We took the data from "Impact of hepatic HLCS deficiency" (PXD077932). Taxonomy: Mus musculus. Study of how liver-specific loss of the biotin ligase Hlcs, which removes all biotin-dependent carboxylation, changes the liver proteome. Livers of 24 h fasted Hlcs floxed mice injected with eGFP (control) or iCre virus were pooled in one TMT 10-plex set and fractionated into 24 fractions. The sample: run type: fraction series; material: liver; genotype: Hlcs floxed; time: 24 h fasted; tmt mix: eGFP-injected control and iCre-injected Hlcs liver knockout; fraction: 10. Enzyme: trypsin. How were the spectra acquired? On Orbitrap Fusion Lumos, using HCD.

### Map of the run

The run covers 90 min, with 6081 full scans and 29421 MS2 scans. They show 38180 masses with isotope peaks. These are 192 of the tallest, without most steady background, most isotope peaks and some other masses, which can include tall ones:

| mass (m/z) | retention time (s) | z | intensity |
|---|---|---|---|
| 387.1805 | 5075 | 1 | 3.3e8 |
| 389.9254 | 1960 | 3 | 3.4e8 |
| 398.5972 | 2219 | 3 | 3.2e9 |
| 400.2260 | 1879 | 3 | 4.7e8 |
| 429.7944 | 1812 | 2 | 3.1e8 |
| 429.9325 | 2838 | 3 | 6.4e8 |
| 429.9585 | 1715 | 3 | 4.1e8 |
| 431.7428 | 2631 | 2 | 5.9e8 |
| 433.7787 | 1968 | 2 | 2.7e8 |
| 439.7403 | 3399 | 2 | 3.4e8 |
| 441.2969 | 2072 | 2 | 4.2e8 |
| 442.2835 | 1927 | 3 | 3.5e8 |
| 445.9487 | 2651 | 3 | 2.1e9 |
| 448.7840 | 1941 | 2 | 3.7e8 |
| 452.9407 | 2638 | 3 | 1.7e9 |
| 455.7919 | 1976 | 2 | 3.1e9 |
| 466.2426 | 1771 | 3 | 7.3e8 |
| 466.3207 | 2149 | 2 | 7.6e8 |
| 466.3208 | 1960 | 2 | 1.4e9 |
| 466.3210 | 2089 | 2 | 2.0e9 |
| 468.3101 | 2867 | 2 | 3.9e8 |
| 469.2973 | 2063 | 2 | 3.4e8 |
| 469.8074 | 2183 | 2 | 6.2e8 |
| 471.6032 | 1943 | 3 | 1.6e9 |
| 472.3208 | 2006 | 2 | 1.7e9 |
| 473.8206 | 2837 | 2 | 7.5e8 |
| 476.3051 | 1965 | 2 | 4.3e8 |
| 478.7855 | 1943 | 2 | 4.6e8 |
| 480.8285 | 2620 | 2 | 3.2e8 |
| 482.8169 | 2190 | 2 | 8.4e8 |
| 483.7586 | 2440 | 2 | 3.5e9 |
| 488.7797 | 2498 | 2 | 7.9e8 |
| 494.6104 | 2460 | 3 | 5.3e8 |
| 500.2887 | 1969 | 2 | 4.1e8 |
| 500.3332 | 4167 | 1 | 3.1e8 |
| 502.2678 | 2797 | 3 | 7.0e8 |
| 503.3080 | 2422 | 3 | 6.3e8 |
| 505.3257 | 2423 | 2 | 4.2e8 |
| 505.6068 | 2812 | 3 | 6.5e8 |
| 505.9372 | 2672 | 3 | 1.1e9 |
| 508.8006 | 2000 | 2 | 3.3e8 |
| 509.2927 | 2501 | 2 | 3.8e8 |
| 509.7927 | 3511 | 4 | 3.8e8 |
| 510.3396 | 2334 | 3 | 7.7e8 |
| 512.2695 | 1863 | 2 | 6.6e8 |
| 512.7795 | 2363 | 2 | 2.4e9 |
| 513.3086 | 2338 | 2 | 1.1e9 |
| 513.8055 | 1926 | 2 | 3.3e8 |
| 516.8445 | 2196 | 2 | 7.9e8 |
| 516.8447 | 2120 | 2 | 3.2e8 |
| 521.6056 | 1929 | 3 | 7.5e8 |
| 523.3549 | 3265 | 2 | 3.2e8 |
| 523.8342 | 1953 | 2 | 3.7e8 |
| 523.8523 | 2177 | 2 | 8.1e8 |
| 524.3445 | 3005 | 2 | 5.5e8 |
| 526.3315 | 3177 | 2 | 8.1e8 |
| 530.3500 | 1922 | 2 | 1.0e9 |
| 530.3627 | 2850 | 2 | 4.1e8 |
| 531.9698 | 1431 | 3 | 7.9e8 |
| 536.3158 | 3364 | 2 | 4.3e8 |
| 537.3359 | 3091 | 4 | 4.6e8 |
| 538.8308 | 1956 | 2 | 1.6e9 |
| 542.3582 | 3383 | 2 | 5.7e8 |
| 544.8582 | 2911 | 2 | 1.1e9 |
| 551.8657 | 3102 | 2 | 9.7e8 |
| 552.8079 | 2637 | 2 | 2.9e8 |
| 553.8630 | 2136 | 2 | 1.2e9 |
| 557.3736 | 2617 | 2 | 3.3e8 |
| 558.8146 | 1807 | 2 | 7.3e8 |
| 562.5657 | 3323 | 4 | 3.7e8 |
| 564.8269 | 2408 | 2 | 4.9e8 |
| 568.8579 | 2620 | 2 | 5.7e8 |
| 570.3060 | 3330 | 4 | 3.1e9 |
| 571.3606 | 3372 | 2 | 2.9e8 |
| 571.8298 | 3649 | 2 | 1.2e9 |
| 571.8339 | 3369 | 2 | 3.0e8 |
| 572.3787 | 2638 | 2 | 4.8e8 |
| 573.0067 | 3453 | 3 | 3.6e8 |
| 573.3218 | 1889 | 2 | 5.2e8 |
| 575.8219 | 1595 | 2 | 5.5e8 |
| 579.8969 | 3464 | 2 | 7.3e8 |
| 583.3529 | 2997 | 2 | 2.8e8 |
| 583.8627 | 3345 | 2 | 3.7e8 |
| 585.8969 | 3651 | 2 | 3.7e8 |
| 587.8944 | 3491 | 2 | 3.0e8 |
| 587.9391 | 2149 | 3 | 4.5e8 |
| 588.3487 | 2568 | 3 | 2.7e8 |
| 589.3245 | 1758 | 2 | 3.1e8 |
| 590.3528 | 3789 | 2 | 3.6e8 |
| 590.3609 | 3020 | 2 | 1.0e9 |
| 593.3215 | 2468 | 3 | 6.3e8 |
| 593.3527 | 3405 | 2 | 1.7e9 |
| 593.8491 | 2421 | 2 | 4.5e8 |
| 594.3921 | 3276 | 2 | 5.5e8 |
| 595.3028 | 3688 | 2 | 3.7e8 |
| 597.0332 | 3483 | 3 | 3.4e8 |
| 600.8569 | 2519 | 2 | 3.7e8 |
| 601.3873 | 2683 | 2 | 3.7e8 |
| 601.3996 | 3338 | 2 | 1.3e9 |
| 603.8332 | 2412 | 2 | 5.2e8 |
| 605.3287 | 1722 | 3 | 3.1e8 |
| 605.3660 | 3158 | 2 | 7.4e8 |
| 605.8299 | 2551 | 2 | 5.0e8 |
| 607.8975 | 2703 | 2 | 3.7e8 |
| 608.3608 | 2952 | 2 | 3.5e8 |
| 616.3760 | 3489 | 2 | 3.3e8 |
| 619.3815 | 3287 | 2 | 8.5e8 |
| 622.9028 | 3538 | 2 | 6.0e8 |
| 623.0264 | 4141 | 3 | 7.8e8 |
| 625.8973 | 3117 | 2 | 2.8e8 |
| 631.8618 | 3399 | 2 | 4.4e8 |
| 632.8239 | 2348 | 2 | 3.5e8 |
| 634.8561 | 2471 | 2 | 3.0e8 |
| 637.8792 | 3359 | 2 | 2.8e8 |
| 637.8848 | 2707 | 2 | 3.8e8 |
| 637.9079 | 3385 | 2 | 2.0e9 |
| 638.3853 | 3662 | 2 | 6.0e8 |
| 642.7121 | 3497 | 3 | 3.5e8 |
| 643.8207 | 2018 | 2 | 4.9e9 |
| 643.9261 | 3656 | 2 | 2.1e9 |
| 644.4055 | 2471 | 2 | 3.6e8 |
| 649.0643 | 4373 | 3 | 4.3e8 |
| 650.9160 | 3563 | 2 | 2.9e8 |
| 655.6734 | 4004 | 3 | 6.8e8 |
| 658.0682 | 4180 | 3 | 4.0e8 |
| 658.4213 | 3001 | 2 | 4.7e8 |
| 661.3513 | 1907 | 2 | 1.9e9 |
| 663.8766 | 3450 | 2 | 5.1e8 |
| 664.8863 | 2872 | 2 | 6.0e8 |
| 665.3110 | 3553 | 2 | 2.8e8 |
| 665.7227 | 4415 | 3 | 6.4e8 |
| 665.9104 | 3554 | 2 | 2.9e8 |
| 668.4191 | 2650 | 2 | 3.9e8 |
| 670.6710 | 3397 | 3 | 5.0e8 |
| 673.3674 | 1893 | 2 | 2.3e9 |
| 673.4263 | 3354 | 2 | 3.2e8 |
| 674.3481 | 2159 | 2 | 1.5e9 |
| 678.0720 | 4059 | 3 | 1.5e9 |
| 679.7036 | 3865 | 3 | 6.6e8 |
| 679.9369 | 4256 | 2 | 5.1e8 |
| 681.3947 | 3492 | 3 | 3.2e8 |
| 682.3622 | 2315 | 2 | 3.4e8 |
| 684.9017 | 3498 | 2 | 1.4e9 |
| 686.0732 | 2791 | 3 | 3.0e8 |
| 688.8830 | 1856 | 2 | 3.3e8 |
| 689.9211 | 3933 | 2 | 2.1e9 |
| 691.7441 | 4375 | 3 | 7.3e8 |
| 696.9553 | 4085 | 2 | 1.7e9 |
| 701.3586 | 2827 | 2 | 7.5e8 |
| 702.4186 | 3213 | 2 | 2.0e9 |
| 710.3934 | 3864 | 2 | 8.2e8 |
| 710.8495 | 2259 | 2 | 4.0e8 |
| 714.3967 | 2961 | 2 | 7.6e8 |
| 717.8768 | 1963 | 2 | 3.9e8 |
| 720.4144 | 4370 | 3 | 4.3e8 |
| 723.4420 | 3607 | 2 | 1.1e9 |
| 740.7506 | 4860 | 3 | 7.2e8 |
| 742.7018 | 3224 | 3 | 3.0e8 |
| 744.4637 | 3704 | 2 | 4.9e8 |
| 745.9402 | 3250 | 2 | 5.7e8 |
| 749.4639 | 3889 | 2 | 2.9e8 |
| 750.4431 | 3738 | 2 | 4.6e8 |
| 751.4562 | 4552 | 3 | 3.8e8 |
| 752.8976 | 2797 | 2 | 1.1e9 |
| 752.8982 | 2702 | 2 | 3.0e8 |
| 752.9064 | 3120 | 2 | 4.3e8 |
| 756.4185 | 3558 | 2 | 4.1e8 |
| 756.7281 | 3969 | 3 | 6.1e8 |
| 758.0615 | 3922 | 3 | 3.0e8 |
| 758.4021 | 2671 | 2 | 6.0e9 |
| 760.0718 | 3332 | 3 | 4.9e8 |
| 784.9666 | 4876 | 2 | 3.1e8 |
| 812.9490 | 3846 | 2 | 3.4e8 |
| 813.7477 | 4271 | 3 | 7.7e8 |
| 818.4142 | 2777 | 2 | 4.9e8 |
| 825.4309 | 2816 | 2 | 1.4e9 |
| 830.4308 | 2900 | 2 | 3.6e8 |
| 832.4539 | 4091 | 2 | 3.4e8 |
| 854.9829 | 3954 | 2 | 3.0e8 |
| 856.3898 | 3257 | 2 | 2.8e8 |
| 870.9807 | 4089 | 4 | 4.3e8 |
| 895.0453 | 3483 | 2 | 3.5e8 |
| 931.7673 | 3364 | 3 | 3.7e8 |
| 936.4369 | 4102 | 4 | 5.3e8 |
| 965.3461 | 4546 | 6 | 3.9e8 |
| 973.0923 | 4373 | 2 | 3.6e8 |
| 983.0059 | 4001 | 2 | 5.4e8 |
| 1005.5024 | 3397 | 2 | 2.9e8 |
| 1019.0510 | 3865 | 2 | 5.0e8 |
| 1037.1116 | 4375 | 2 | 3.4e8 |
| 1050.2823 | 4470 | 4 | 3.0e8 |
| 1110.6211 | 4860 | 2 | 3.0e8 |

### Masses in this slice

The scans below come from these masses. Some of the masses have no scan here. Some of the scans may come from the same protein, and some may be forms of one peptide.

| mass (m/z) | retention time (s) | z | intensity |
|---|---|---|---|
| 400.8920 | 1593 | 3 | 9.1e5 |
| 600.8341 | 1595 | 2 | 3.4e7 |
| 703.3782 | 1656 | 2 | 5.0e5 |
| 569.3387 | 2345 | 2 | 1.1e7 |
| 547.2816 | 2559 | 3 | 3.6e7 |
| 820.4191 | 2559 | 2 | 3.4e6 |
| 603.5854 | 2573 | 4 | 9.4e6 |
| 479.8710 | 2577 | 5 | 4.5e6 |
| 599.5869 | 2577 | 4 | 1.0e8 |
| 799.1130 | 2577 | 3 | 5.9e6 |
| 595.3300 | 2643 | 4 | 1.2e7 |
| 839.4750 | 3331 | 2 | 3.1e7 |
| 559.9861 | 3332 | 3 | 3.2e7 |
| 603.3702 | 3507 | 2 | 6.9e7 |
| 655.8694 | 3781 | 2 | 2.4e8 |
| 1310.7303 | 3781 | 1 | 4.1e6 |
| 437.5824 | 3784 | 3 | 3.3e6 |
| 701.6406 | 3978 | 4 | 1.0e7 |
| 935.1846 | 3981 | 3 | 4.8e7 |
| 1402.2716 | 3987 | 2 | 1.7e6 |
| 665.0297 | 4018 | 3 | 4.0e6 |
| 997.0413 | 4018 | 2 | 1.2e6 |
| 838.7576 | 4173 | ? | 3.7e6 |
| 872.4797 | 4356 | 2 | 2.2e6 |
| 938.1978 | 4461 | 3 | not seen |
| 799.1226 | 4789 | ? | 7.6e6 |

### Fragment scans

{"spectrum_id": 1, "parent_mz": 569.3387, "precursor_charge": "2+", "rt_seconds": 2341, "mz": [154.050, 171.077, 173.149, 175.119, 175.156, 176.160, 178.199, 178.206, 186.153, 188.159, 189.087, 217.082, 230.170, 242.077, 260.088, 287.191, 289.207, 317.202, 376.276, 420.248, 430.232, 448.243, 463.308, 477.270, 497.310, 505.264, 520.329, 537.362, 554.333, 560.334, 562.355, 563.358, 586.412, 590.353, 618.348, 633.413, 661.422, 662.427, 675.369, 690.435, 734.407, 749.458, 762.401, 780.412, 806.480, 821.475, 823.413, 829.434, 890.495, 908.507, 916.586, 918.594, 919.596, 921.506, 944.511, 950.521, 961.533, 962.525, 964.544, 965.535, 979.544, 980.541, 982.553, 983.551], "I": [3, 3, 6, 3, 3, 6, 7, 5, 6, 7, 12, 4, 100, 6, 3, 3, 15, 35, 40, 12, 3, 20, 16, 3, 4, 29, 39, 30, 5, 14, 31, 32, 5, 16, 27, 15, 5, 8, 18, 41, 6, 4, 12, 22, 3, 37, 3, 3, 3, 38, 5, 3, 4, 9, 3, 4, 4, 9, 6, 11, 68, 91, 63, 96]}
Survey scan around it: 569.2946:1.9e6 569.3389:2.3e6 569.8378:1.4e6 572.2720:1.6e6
Annotated peaks:
376.28 y1
463.31 y2
520.33 y3
633.41 y4
690.44 y5
821.48 y6
317.20 b1
448.24 b2
505.26 b3
618.35 b4
675.37 b5
762.40 b6
430.23 b2-H2O
289.21 a1
420.25 a2
477.27 a3
590.35 a4
734.41 a6
560.33 parent-H2O++
230.17 whole tag
Likeliest peptide: (+229.16)-SMGLGSK(+229.16)
Confidence in the match: 99%
Other contenders: n/a
From: Pyruvate carboxylase, mitochondrial (Pc, Q05920)

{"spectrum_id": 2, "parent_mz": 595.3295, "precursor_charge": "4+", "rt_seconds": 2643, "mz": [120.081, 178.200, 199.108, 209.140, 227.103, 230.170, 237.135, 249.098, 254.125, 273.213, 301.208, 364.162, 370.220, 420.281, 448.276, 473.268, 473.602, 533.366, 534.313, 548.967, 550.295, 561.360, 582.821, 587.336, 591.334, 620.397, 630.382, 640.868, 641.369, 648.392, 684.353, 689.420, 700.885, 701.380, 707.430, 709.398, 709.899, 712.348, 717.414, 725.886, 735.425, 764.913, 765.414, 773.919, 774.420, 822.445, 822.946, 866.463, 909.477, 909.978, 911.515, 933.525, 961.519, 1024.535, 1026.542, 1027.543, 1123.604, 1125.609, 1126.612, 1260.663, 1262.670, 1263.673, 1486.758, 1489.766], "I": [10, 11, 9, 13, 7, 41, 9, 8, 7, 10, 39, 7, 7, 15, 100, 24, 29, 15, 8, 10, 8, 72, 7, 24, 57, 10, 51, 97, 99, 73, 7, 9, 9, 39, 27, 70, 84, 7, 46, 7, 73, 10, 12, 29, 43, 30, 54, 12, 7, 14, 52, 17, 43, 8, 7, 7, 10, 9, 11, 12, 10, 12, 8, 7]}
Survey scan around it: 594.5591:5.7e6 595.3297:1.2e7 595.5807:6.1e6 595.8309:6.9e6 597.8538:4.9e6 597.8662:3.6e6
Annotated peaks:
587.34 y4
701.38 y5
911.52 y7
534.31 y8++
591.33 y9++
640.87 y10++
709.40 y11++
473.27 y11+++
773.92 y12++
822.45 y13++
909.48 y15++
301.21 b1
448.28 b2
561.36 b3
648.39 b4
735.43 b5
961.52 b7
684.35 y5-NH3
582.82 y9-NH3++
700.89 y11-NH3++
764.91 y12-H2O++
630.38 b4-H2O
717.41 b5-H2O
725.89 b11-NH3++
774.42 b12-NH3++
273.21 a1
420.28 a2
533.37 a3
620.40 a4
707.43 a5
933.53 a7
199.11 int PE-CO
209.14 int HV-CO
227.10 int PE
237.14 int HV
364.16 int PEH
370.22 int VNR
120.08 Imm-F
230.17 whole tag
473.60 y11+++ 13C
641.37 y10++ 13C
709.90 y11++ 13C
765.41 y12-H2O++ 13C
822.95 y13++ 13C
909.98 y15++ 13C
Likeliest peptide: (+229.16)-AFLSSPEHVNRPINGN(-17.03)GK(+229.16)
Confidence in the match: 60%
Other contenders: (+229.16)-AFLSSPEHVNRPIN(-17.03)GNGK(+229.16), 10%
From: Glutathione S-transferase P 1 (Gstp1, P19157) (or a close relative), if the peptide is right

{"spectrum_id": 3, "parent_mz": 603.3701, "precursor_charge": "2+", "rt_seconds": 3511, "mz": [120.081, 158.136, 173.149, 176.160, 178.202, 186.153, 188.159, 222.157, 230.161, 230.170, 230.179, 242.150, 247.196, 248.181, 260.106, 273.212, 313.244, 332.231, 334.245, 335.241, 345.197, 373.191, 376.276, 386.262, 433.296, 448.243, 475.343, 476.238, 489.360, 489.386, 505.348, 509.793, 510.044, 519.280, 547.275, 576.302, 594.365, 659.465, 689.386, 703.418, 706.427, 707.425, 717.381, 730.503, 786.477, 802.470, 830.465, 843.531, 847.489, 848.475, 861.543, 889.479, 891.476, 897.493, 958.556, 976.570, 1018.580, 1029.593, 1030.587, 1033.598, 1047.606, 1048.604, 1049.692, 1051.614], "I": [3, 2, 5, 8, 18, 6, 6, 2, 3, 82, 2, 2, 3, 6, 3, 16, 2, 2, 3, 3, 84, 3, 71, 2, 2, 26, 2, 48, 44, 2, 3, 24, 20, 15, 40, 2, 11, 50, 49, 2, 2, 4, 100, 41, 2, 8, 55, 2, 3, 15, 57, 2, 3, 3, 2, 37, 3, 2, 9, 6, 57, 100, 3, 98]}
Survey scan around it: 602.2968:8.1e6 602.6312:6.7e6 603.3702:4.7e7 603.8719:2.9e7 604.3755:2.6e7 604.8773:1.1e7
Annotated peaks:
376.28 y1
489.36 y2
659.47 y4
730.50 y5
861.54 y6
345.20 b1
476.24 b2
547.28 b3
717.38 b5
830.47 b6
448.24 a2
519.28 a3
689.39 a5
802.47 a6
594.37 parent-H2O++
242.15 int AGL
260.11 int MAG
373.19 int MAGL
230.17 whole tag
Likeliest peptide: (+229.16)-DMAGLLK(+229.16)
Confidence in the match: 95%
Other contenders: n/a
From: Pyruvate carboxylase, mitochondrial (Pc, Q05920)

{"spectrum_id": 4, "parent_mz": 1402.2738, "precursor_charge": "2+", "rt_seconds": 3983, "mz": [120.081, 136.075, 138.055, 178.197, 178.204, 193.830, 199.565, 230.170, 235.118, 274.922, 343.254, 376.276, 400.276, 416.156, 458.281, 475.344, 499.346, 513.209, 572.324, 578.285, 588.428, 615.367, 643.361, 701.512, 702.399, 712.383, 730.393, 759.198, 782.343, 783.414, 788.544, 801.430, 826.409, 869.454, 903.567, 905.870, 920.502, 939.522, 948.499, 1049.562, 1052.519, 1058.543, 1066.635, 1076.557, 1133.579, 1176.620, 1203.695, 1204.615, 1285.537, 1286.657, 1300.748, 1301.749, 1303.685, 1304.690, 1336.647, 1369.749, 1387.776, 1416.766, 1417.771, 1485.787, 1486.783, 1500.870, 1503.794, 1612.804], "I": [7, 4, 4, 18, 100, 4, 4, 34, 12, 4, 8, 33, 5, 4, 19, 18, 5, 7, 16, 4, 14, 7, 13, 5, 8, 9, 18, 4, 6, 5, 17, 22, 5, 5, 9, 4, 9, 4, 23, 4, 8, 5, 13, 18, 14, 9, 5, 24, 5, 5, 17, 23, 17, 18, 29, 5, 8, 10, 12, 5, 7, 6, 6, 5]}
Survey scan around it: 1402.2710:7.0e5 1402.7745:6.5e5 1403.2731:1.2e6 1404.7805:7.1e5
Annotated peaks:
376.28 y1
475.34 y2
588.43 y3
701.51 y4
788.54 y5
903.57 y6
1066.64 y7
1203.70 y8
1300.75 y9
1387.78 y10
1500.87 y11
343.25 b1
458.28 b2
572.32 b3
643.36 b4
730.39 b5
801.43 b6
948.50 b7
1076.56 b8
1133.58 b9
1204.62 b10
1303.69 b11
1416.77 b12
1503.79 b13
869.45 b15++
712.38 b5-H2O
783.41 b6-H2O
1058.54 b8-H2O
1286.66 b11-NH3
1485.79 b13-H2O
1486.78 b13-NH3
615.37 a4
702.40 a5
920.50 a7
1176.62 a10
235.12 int PH
416.16 int HYD
513.21 int PHYD
120.08 Imm-F
136.08 Imm-Y
230.17 whole tag
1301.75 y9 13C
1304.69 b11 13C
1417.77 b12 13C
Likeliest peptide: (+229.16)-LDNASAFQGAVISPHYDSLLVK(+229.16)
Confidence in the match: 99%
Other contenders: n/a
From: Pyruvate carboxylase, mitochondrial (Pc, Q05920)

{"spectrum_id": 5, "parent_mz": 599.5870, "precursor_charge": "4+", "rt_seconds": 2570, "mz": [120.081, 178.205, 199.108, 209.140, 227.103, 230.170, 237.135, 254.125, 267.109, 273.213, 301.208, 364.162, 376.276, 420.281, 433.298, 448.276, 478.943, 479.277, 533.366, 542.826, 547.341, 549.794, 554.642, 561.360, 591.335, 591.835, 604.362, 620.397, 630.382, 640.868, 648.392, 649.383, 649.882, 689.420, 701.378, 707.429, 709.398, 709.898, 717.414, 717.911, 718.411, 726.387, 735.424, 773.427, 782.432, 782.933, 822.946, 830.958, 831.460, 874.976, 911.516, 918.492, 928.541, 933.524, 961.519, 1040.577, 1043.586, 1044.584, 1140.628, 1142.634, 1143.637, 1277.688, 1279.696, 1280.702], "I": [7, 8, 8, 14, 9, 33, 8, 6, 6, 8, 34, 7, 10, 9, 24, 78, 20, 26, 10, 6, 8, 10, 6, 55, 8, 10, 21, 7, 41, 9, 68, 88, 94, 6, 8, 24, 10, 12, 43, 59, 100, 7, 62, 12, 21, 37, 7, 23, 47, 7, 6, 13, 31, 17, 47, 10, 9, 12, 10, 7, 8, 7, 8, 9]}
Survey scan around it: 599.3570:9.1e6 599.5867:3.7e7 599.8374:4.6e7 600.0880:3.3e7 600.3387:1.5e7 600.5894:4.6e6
Annotated peaks:
376.28 y1
433.30 y2
547.34 y3
604.36 y4
718.41 y5
928.54 y7
542.83 y8++
649.38 y10++
717.91 y11++
478.94 y11+++
782.43 y12++
830.96 y13++
301.21 b1
448.28 b2
561.36 b3
648.39 b4
735.42 b5
961.52 b7
549.79 b8++
782.93 b12++
701.38 y5-NH3
911.52 y7-NH3
591.34 y9-NH3++
640.87 y10-NH3++
709.40 y11-NH3++
773.43 y12-H2O++
630.38 b4-H2O
717.41 b5-H2O
273.21 a1
420.28 a2
533.37 a3
620.40 a4
707.43 a5
933.52 a7
199.11 int PE-CO
209.14 int HV-CO
227.10 int PE
237.14 int HV
267.11 int EH
364.16 int PEH
120.08 Imm-F
230.17 whole tag
479.28 y11+++ 13C
591.84 y9-NH3++ 13C
649.88 y10++ 13C
709.90 y11-NH3++ 13C
Likeliest peptide: (+229.16)-AFLSSPEHVNRPINGNGK(+229.16)
Confidence in the match: 99%
Other contenders: n/a
From: Glutathione S-transferase P 1 (Gstp1, P19157) (or a close relative)

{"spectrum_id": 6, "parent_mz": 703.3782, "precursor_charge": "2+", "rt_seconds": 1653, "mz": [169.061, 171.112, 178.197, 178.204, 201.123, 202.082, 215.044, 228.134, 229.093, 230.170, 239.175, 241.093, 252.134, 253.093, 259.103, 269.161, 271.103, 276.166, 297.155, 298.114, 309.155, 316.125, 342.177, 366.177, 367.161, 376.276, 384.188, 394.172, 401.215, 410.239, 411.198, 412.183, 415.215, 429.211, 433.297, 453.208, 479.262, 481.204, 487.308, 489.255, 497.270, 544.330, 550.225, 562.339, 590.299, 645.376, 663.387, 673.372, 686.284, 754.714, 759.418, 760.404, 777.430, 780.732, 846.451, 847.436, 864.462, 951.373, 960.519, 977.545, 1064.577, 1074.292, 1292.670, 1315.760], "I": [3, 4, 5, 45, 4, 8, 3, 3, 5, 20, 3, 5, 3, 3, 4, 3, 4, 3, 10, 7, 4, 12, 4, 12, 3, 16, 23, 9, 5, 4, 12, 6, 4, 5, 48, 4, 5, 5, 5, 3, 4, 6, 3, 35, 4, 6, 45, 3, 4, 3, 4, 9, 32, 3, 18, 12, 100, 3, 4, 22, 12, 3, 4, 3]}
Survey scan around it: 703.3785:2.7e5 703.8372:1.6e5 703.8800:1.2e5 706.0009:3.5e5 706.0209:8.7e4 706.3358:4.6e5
Annotated peaks:
376.28 y1
433.30 y2
562.34 y3
663.39 y4
777.43 y5
864.46 y6
977.55 y7
1064.58 y8
1292.67 y11
171.11 b2
228.13 b3
342.18 b4
429.21 b5
544.33 y3-H2O
645.38 y4-H2O
759.42 y5-H2O
760.40 y5-NH3
846.45 y6-H2O
847.44 y6-NH3
960.52 y7-NH3
411.20 b5-H2O
412.18 b5-NH3
401.22 a5
201.12 int SL
202.08 int NS
229.09 int GGN
241.09 int GNS-H2O
259.10 int GNS
316.13 int GGNS
230.17 whole tag
Likeliest peptide: IGGNSLSNTEGK(+229.16)
Confidence in the match: 99%
Other contenders: n/a
From: Membrane-associated guanylate kinase, WW and PDZ domain-containing protein 3 (Magi3, Q9EQJ9)

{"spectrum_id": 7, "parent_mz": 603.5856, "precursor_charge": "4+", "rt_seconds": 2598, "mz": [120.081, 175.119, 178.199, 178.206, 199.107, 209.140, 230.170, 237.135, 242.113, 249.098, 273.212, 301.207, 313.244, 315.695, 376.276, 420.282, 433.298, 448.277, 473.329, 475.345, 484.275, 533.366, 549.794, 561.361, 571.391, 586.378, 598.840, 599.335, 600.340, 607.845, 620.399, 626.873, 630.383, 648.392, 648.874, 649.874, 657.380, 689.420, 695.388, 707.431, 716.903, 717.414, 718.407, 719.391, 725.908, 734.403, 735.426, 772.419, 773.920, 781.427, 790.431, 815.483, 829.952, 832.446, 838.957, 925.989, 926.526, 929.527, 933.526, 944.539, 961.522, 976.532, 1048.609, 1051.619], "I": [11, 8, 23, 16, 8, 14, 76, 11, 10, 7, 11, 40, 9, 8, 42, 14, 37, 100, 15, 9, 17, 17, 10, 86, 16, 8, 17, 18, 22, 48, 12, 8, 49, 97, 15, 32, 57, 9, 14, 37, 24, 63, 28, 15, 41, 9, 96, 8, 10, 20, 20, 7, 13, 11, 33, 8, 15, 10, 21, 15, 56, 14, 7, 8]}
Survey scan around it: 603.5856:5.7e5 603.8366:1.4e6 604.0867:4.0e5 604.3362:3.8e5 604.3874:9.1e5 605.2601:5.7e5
Against scan 5, the neutral mass is about 15.99 Da heavier. Shared peaks include scan 5's b3, b4, b5, b7, b8++, y1, y2 and y5. Moved by the same mass, divided by the ion's charge: scan 5's y7 to 944.54, y10++ to 657.38, y11++ to 725.91, y11+++ to 484.28, y12++ to 790.43.
Annotated peaks:
376.28 y1
433.30 y2
718.41 y5
944.54 y7
607.85 y9++
657.38 y10++
725.91 y11++
484.28 y11+++
790.43 y12++
838.96 y13++
925.99 y15++
301.21 b1
448.28 b2
561.36 b3
648.39 b4
735.43 b5
961.52 b7
549.79 b8++
734.40 b11++
781.43 y12-H2O++
829.95 y13-H2O++
630.38 b4-H2O
717.41 b5-H2O
273.21 a1
420.28 a2
533.37 a3
620.40 a4
707.43 a5
933.53 a7
209.14 int HV-CO
237.14 int HV
120.08 Imm-F
230.17 whole tag
Likeliest peptide: (+229.16)-AFLSSPEHVNRP(+15.99)INGNGK(+229.16)
Confidence in the match: 75%
Other contenders: n/a
From: Glutathione S-transferase P 1 (Gstp1, P19157) (or a close relative), if the peptide is right

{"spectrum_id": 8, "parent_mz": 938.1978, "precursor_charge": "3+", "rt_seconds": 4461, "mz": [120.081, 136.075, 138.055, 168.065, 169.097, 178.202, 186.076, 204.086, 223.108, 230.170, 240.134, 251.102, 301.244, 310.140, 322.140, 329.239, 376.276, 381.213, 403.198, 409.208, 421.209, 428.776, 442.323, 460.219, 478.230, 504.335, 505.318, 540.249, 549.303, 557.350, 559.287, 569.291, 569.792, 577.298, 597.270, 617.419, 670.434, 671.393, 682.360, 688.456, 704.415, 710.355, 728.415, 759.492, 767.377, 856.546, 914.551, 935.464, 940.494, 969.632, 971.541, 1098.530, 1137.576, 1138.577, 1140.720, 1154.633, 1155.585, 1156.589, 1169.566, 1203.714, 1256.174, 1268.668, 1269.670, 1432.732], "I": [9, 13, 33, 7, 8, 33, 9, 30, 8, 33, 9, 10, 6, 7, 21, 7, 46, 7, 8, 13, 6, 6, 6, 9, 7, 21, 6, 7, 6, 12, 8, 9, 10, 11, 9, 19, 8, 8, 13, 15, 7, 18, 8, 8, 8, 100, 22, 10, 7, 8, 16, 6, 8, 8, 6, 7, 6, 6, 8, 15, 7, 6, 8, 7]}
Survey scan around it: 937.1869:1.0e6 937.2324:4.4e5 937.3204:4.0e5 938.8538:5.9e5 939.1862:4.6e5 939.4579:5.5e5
Annotated peaks:
376.28 y1
505.32 y2
704.42 y5
914.55 y7
1140.72 y9
329.24 b1
442.32 b2
671.39 b5
728.42 b6
940.49 b8
1155.59 b10
1268.67 b11
1137.58 b10-H2O
301.24 a1
136.08 Imm-Y
230.17 whole tag
1138.58 b10-H2O 13C
1156.59 b10 13C
1269.67 b11 13C
Likeliest peptide: (+229.16)-VLGGDGPDQSIYIGAIIPLGAAEK(+229.16)
Confidence in the match: 99%
Other contenders: n/a
From: Membrane-associated guanylate kinase, WW and PDZ domain-containing protein 3 (Magi3, Q9EQJ9)

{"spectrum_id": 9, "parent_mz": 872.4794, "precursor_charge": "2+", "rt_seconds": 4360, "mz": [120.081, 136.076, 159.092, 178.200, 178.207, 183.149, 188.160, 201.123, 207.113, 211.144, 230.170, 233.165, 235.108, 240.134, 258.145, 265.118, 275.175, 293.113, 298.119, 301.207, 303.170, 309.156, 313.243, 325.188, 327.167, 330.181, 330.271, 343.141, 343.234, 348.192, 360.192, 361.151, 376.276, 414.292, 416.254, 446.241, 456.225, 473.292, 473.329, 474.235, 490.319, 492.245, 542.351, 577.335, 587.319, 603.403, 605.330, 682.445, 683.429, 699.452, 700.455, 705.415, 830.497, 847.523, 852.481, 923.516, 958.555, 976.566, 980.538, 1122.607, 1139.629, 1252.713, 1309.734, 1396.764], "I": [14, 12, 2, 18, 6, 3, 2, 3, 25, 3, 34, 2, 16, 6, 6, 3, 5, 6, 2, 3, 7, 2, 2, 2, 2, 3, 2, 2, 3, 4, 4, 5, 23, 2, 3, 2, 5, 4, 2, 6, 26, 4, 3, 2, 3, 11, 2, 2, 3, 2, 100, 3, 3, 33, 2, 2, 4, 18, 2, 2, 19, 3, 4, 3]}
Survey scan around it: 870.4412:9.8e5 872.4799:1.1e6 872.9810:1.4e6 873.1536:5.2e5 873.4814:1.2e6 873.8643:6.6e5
Annotated peaks:
376.28 y1
490.32 y2
603.40 y3
700.46 y4
847.52 y5
976.57 y6
1139.63 y7
1252.71 y8
1309.73 y9
1396.76 y10
235.11 b2
348.19 b3
492.25 b5
605.33 b6
473.29 y2-NH3
682.45 y4-H2O
683.43 y4-NH3
830.50 y5-NH3
958.56 y6-H2O
1122.61 y7-NH3
330.18 b3-H2O
474.24 b5-H2O
587.32 b6-H2O
207.11 a2
577.34 a6
183.15 int PL-CO
201.12 int LS
211.14 int PL
240.13 int LSG-H2O
258.15 int LSG
265.12 int YE-CO
293.11 int YE
325.19 int PLN
120.08 Imm-F
136.08 Imm-Y
230.17 whole tag
Likeliest peptide: SFLSGLYEFPLNK(+229.16)
Confidence in the match: 99%
Other contenders: n/a
From: tRNA (adenine(58)-N(1))-methyltransferase non-catalytic subunit TRM6 (Trmt6, Q8CE96)

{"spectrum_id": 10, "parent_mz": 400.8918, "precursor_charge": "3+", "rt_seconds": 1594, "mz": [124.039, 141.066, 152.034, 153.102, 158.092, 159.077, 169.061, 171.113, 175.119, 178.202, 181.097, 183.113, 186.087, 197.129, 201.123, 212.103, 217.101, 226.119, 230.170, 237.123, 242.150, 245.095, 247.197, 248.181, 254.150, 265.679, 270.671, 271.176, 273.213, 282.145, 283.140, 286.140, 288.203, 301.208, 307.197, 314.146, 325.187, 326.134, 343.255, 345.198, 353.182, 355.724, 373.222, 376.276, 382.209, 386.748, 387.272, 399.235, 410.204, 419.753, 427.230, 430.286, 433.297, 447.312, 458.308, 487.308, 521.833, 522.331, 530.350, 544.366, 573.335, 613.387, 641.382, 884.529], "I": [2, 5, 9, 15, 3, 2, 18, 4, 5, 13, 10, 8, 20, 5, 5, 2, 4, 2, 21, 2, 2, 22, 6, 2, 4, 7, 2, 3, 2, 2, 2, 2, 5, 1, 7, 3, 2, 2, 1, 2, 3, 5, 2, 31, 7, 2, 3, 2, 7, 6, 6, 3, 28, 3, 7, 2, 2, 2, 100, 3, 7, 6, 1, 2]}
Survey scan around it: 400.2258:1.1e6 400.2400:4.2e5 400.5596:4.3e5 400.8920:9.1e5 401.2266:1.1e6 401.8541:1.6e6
Annotated peaks:
376.28 y1
433.30 y2
530.35 y3
265.68 y3++
186.09 b2
427.23 b5
613.39 y4-CH4SO
169.06 b2-NH3
282.15 b3-NH3
410.20 b5-NH3
158.09 a2
271.18 a3
399.24 a5
171.11 int IG
217.10 int PM(+15.99)-CO
226.12 int GAP
242.15 int QI
245.10 int PM(+15.99)
230.17 whole tag
Likeliest peptide: GQIGAPM(+15.99)PGK(+229.16)
Confidence in the match: 95%
Other contenders: n/a
From: Pyruvate carboxylase, mitochondrial (Pc, Q05920)

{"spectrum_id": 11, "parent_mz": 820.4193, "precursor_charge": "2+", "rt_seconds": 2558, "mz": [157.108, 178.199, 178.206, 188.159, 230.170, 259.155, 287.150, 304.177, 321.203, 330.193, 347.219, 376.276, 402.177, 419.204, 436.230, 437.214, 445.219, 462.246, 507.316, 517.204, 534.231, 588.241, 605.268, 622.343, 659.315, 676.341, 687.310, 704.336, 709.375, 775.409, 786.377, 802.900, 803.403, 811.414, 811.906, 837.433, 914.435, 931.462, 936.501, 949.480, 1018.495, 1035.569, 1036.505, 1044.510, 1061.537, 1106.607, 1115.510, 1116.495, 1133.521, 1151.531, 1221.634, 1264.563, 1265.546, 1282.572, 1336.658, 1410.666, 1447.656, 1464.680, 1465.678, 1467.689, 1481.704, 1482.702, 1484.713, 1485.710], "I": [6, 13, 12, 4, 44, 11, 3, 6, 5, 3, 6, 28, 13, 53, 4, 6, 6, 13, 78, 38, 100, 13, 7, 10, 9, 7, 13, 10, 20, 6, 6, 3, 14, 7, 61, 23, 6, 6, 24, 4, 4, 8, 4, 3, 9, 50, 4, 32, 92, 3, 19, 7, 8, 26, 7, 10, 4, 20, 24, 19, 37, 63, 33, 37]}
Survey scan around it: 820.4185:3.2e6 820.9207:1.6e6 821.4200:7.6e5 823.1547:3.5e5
Annotated peaks:
376.28 y1
507.32 y2
622.34 y3
709.38 y4
837.43 y5
936.50 y6
1035.57 y7
1106.61 y8
1221.63 y9
1336.66 y10
304.18 b2
419.20 b3
534.23 b4
605.27 b5
704.34 b6
803.40 b7
931.46 b8
1018.50 b9
1133.52 b10
1264.56 b11
287.15 b2-NH3
402.18 b3-NH3
517.20 b4-NH3
588.24 b5-NH3
687.31 b6-NH3
786.38 b7-NH3
914.44 b8-NH3
1115.51 b10-H2O
1116.50 b10-NH3
676.34 a6
775.41 a7
811.41 parent-H2O++
811.91 parent-NH3++
230.17 whole tag
Likeliest peptide: RFDDAVVQSDMK(+229.16)
Confidence in the match: 99%
Other contenders: n/a
From: Heat shock cognate 71 kDa protein (Hspa8, P63017)

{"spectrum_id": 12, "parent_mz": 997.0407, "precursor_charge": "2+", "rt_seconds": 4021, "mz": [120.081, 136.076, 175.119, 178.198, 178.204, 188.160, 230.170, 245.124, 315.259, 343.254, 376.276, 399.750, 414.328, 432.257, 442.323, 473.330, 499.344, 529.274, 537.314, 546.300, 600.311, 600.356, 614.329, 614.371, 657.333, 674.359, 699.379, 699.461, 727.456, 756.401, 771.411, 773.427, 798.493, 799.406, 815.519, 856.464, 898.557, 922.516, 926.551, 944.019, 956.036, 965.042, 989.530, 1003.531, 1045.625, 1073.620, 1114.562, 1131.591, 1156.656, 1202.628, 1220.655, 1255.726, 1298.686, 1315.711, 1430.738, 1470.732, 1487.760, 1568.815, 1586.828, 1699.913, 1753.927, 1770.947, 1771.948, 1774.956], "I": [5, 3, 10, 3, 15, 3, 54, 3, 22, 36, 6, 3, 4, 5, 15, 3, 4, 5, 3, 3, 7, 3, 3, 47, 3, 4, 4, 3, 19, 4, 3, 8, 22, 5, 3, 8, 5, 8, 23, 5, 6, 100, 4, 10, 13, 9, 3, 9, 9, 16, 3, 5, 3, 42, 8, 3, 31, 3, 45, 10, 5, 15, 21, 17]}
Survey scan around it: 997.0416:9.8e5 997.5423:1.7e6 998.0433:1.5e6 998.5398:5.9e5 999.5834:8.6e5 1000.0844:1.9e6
Annotated peaks:
175.12 y1
432.26 y4
546.30 y5
674.36 y6
773.43 y7
343.25 b1
442.32 b2
499.34 b3
614.37 b4
727.46 b5
798.49 b6
926.55 b7
1073.62 b8
1220.66 b9
245.12 y2-NH3
529.27 y5-NH3
657.33 y6-NH3
756.40 y7-NH3
856.46 y8-CH4SO
1003.53 y9-CH4SO
1131.59 y10-CH4SO
1202.63 y11-CH4SO
1315.71 y12-CH4SO
1430.74 y13-CH4SO
1487.76 y14-CH4SO
1586.83 y15-CH4SO
1156.66 b9-CH4SO
1255.73 b10-CH4SO
315.26 a1
414.33 a2
699.46 a5
898.56 a7
1045.63 a8
965.04 parent-CH4SO++
120.08 Imm-F
230.17 whole tag
Likeliest peptide: (+229.16)-IVGDLAQFM(+15.99)VQNGLSR
Confidence in the match: 99%
Other contenders: n/a
From: Pyruvate carboxylase, mitochondrial (Pc, Q05920)

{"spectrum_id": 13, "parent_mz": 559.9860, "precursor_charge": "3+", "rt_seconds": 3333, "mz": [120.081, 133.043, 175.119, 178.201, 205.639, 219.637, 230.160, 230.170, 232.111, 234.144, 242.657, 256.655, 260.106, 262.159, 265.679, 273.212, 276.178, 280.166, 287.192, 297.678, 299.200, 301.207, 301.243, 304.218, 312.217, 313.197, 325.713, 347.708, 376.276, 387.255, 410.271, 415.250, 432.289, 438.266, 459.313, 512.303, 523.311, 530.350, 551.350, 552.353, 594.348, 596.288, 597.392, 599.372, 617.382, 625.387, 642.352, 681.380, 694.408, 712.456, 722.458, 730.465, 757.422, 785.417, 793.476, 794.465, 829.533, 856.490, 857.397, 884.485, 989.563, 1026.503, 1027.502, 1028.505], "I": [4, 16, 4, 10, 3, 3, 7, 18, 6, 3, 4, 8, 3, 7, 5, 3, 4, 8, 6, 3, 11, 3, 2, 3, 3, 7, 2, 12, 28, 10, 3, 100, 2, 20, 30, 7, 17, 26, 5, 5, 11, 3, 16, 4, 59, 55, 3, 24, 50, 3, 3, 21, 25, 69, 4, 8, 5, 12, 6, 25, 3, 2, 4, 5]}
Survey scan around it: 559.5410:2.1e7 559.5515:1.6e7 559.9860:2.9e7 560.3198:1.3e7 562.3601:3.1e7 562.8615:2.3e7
Annotated peaks:
376.28 y1
523.31 y2
262.16 y2++
594.35 y3
297.68 y3++
681.38 y4
794.47 y5
287.19 b1
415.25 b2
512.30 b3
625.39 b4
785.42 b5
884.49 b6
459.31 y2-CH4SO
230.16 y2-CH4SO++
530.35 y3-CH4SO
265.68 y3-CH4SO++
617.38 y4-CH4SO
730.47 y5-CH4SO
829.53 y6-CH4SO
438.27 y6-H2O++
989.56 y7-CH4SO
387.26 a2
597.39 a4
757.42 a5
856.49 a6
232.11 int C(+57.02)V-CO
260.11 int C(+57.02)V
133.04 Imm-C(cam)
230.17 whole tag
Likeliest peptide: (+229.16)-GQPLC(+57.02)VLSAM(+15.99)K(+229.16)
Confidence in the match: 99%
Other contenders: n/a
From: Pyruvate carboxylase, mitochondrial (Pc, Q05920)

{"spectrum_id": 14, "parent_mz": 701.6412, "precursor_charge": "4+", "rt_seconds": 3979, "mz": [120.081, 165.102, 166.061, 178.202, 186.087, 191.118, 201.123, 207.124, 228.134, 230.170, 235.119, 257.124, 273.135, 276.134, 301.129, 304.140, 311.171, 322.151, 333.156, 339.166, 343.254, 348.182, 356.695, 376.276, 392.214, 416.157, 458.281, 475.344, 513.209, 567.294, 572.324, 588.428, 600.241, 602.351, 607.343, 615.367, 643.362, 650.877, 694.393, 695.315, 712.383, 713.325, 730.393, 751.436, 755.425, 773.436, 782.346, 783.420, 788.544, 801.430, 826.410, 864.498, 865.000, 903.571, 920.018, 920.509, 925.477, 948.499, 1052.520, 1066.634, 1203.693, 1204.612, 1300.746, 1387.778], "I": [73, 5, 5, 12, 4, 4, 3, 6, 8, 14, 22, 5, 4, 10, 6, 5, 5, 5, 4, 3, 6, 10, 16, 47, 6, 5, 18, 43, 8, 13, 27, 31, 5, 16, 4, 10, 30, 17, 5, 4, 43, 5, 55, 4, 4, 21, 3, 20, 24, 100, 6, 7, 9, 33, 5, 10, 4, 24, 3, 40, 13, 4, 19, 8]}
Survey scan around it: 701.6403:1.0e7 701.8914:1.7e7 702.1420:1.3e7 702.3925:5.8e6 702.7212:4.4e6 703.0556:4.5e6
The same neutral mass as scan 4, at another charge and at about the same time. Recurring here: that scan's y2, y3, y5, y6, y7, y8, y9 and y10.
Annotated peaks:
376.28 y1
475.34 y2
588.43 y3
788.54 y5
903.57 y6
1066.63 y7
1203.69 y8
602.35 y8++
1300.75 y9
650.88 y9++
1387.78 y10
694.39 y10++
864.50 y14++
343.25 b1
458.28 b2
572.32 b3
643.36 b4
730.39 b5
801.43 b6
948.50 b7
1204.61 b10
920.02 y15-NH3++
712.38 b5-H2O
783.42 b6-H2O
615.37 a4
773.44 a6
920.51 a7
186.09 int NA
201.12 int IS
207.12 int PH-CO
228.13 int GAV
235.12 int PH
257.12 int QGA
273.14 int HY-CO
276.13 int FQ
301.13 int HY
304.14 int SPH-H2O
322.15 int SPH
333.16 int FQG
416.16 int HYD
513.21 int PHYD
600.24 int PHYDS
713.33 int PHYDSL
120.08 Imm-F
230.17 whole tag
865.00 y14++ 13C
Likeliest peptide: (+229.16)-LDNASAFQGAVISPHYDSLLVK(+229.16)
Confidence in the match: 99%
Other contenders: n/a
From: Pyruvate carboxylase, mitochondrial (Pc, Q05920)

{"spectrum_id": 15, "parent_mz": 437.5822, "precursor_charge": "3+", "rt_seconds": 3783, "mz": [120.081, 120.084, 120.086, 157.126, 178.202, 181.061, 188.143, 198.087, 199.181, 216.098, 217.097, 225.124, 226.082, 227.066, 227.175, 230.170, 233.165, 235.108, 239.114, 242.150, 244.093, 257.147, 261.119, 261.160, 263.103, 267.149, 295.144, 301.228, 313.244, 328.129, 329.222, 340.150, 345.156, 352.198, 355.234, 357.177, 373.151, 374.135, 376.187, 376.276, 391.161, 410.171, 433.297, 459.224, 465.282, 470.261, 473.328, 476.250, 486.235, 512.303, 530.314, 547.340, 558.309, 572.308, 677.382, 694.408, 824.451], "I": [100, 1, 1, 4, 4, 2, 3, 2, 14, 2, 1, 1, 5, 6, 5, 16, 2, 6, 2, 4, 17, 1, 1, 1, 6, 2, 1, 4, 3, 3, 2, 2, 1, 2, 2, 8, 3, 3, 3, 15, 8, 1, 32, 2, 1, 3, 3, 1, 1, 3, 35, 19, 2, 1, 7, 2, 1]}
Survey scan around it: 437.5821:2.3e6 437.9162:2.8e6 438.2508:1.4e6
Annotated peaks:
376.28 y1
433.30 y2
547.34 y3
694.41 y4
227.18 b2
355.23 b3
470.26 b4
530.31 y3-NH3
677.38 y4-NH3
824.45 y5-NH3
199.18 a2
216.10 int QD-CO
235.11 int DF-CO
242.15 int LQ
244.09 int QD
263.10 int DF
267.15 int FF-CO
295.14 int FF
357.18 int LQD
391.16 int QDF
410.17 int DFF
120.08 Imm-F
230.17 whole tag
Likeliest peptide: LLQDFFNGK(+229.16)
Confidence in the match: 99%
Other contenders: n/a
From: Heat shock cognate 71 kDa protein (Hspa8, P63017) (or a close relative)

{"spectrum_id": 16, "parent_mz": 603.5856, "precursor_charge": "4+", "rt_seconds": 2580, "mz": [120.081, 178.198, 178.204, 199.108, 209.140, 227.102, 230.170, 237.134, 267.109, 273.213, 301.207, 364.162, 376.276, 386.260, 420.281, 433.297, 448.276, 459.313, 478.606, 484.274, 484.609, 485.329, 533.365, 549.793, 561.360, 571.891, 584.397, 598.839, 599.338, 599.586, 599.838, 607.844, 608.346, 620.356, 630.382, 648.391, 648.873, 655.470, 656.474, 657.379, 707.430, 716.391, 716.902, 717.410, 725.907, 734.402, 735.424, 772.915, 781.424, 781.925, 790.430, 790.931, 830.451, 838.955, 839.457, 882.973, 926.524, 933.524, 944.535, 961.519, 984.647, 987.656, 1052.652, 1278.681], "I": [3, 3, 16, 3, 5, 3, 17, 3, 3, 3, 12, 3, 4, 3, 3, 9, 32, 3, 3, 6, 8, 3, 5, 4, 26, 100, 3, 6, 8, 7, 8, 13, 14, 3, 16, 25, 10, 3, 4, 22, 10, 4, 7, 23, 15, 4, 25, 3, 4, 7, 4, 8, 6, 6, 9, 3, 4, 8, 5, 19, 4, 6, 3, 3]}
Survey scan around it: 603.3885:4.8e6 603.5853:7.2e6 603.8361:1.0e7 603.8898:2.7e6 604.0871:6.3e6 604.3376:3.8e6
Annotated peaks: none made
Likeliest peptide: unassigned

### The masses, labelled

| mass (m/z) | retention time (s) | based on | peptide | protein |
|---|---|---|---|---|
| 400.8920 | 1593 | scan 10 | GQIGAPM(+15.99)PGK(+229.16) | Pc |
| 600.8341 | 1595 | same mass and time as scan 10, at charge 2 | GQIGAPM(+15.99)PGK(+229.16) | Pc |
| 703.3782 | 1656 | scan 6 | IGGNSLSNTEGK(+229.16) | Magi3 |
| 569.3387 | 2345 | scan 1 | (+229.16)-SMGLGSK(+229.16) | Pc |
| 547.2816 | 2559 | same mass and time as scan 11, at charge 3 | RFDDAVVQSDMK(+229.16) | Hspa8 |
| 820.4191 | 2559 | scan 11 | RFDDAVVQSDMK(+229.16) | Hspa8 |
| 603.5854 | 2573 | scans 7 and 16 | (+229.16)-AFLSSPEHVNRP(+15.99)INGNGK(+229.16) (uncertain) | Gstp1 (or a close relative), if the peptide is right |
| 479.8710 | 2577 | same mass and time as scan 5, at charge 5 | (+229.16)-AFLSSPEHVNRPINGNGK(+229.16) | Gstp1 (or a close relative) |
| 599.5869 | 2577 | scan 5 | (+229.16)-AFLSSPEHVNRPINGNGK(+229.16) | Gstp1 (or a close relative) |
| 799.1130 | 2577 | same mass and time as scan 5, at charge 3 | (+229.16)-AFLSSPEHVNRPINGNGK(+229.16) | Gstp1 (or a close relative) |
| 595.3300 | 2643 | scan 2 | (+229.16)-AFLSSPEHVNRPINGN(-17.03)GK(+229.16) (uncertain) | Gstp1 (or a close relative), if the peptide is right |
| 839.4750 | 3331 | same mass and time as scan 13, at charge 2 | (+229.16)-GQPLC(+57.02)VLSAM(+15.99)K(+229.16) | Pc |
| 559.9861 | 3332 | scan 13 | (+229.16)-GQPLC(+57.02)VLSAM(+15.99)K(+229.16) | Pc |
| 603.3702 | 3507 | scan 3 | (+229.16)-DMAGLLK(+229.16) | Pc |
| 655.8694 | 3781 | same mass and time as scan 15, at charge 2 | LLQDFFNGK(+229.16) | Hspa8 (or a close relative) |
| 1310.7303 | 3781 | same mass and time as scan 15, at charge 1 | LLQDFFNGK(+229.16) | Hspa8 (or a close relative) |
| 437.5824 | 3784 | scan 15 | LLQDFFNGK(+229.16) | Hspa8 (or a close relative) |
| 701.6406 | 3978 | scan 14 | (+229.16)-LDNASAFQGAVISPHYDSLLVK(+229.16) | Pc |
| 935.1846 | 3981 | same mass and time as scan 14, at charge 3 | (+229.16)-LDNASAFQGAVISPHYDSLLVK(+229.16) | Pc |
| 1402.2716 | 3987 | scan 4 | (+229.16)-LDNASAFQGAVISPHYDSLLVK(+229.16) | Pc |
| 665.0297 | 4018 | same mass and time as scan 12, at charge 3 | (+229.16)-IVGDLAQFM(+15.99)VQNGLSR | Pc |
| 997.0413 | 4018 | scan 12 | (+229.16)-IVGDLAQFM(+15.99)VQNGLSR | Pc |
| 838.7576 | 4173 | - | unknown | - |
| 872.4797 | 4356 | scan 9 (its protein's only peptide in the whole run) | SFLSGLYEFPLNK(+229.16) | Trmt6 (rests on one peptide) |
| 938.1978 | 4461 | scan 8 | (+229.16)-VLGGDGPDQSIYIGAIIPLGAAEK(+229.16) | Magi3 |
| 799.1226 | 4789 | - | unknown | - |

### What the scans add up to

- Scans 1, 3, 4, 10, 12, 13 and 14: 6 peptides of Pyruvate carboxylase, mitochondrial (Pc, Q05920). These scans cover residues 407-428, 742-748, 880-886, 913-928, 1110-1119 and 1134-1144 of its 1178 residues.
- Scans 6 and 8: 2 peptides of Membrane-associated guanylate kinase, WW and PDZ domain-containing protein 3 (Magi3, Q9EQJ9). These scans cover residues 743-766 and 1294-1305 of its 1476 residues.
- Scans 11 and 15: 2 peptides of Heat shock cognate 71 kDa protein (Hspa8, P63017). These scans cover residues 77-88 and 349-357 of its 646 residues. 1 of the peptides could also come from a close relative.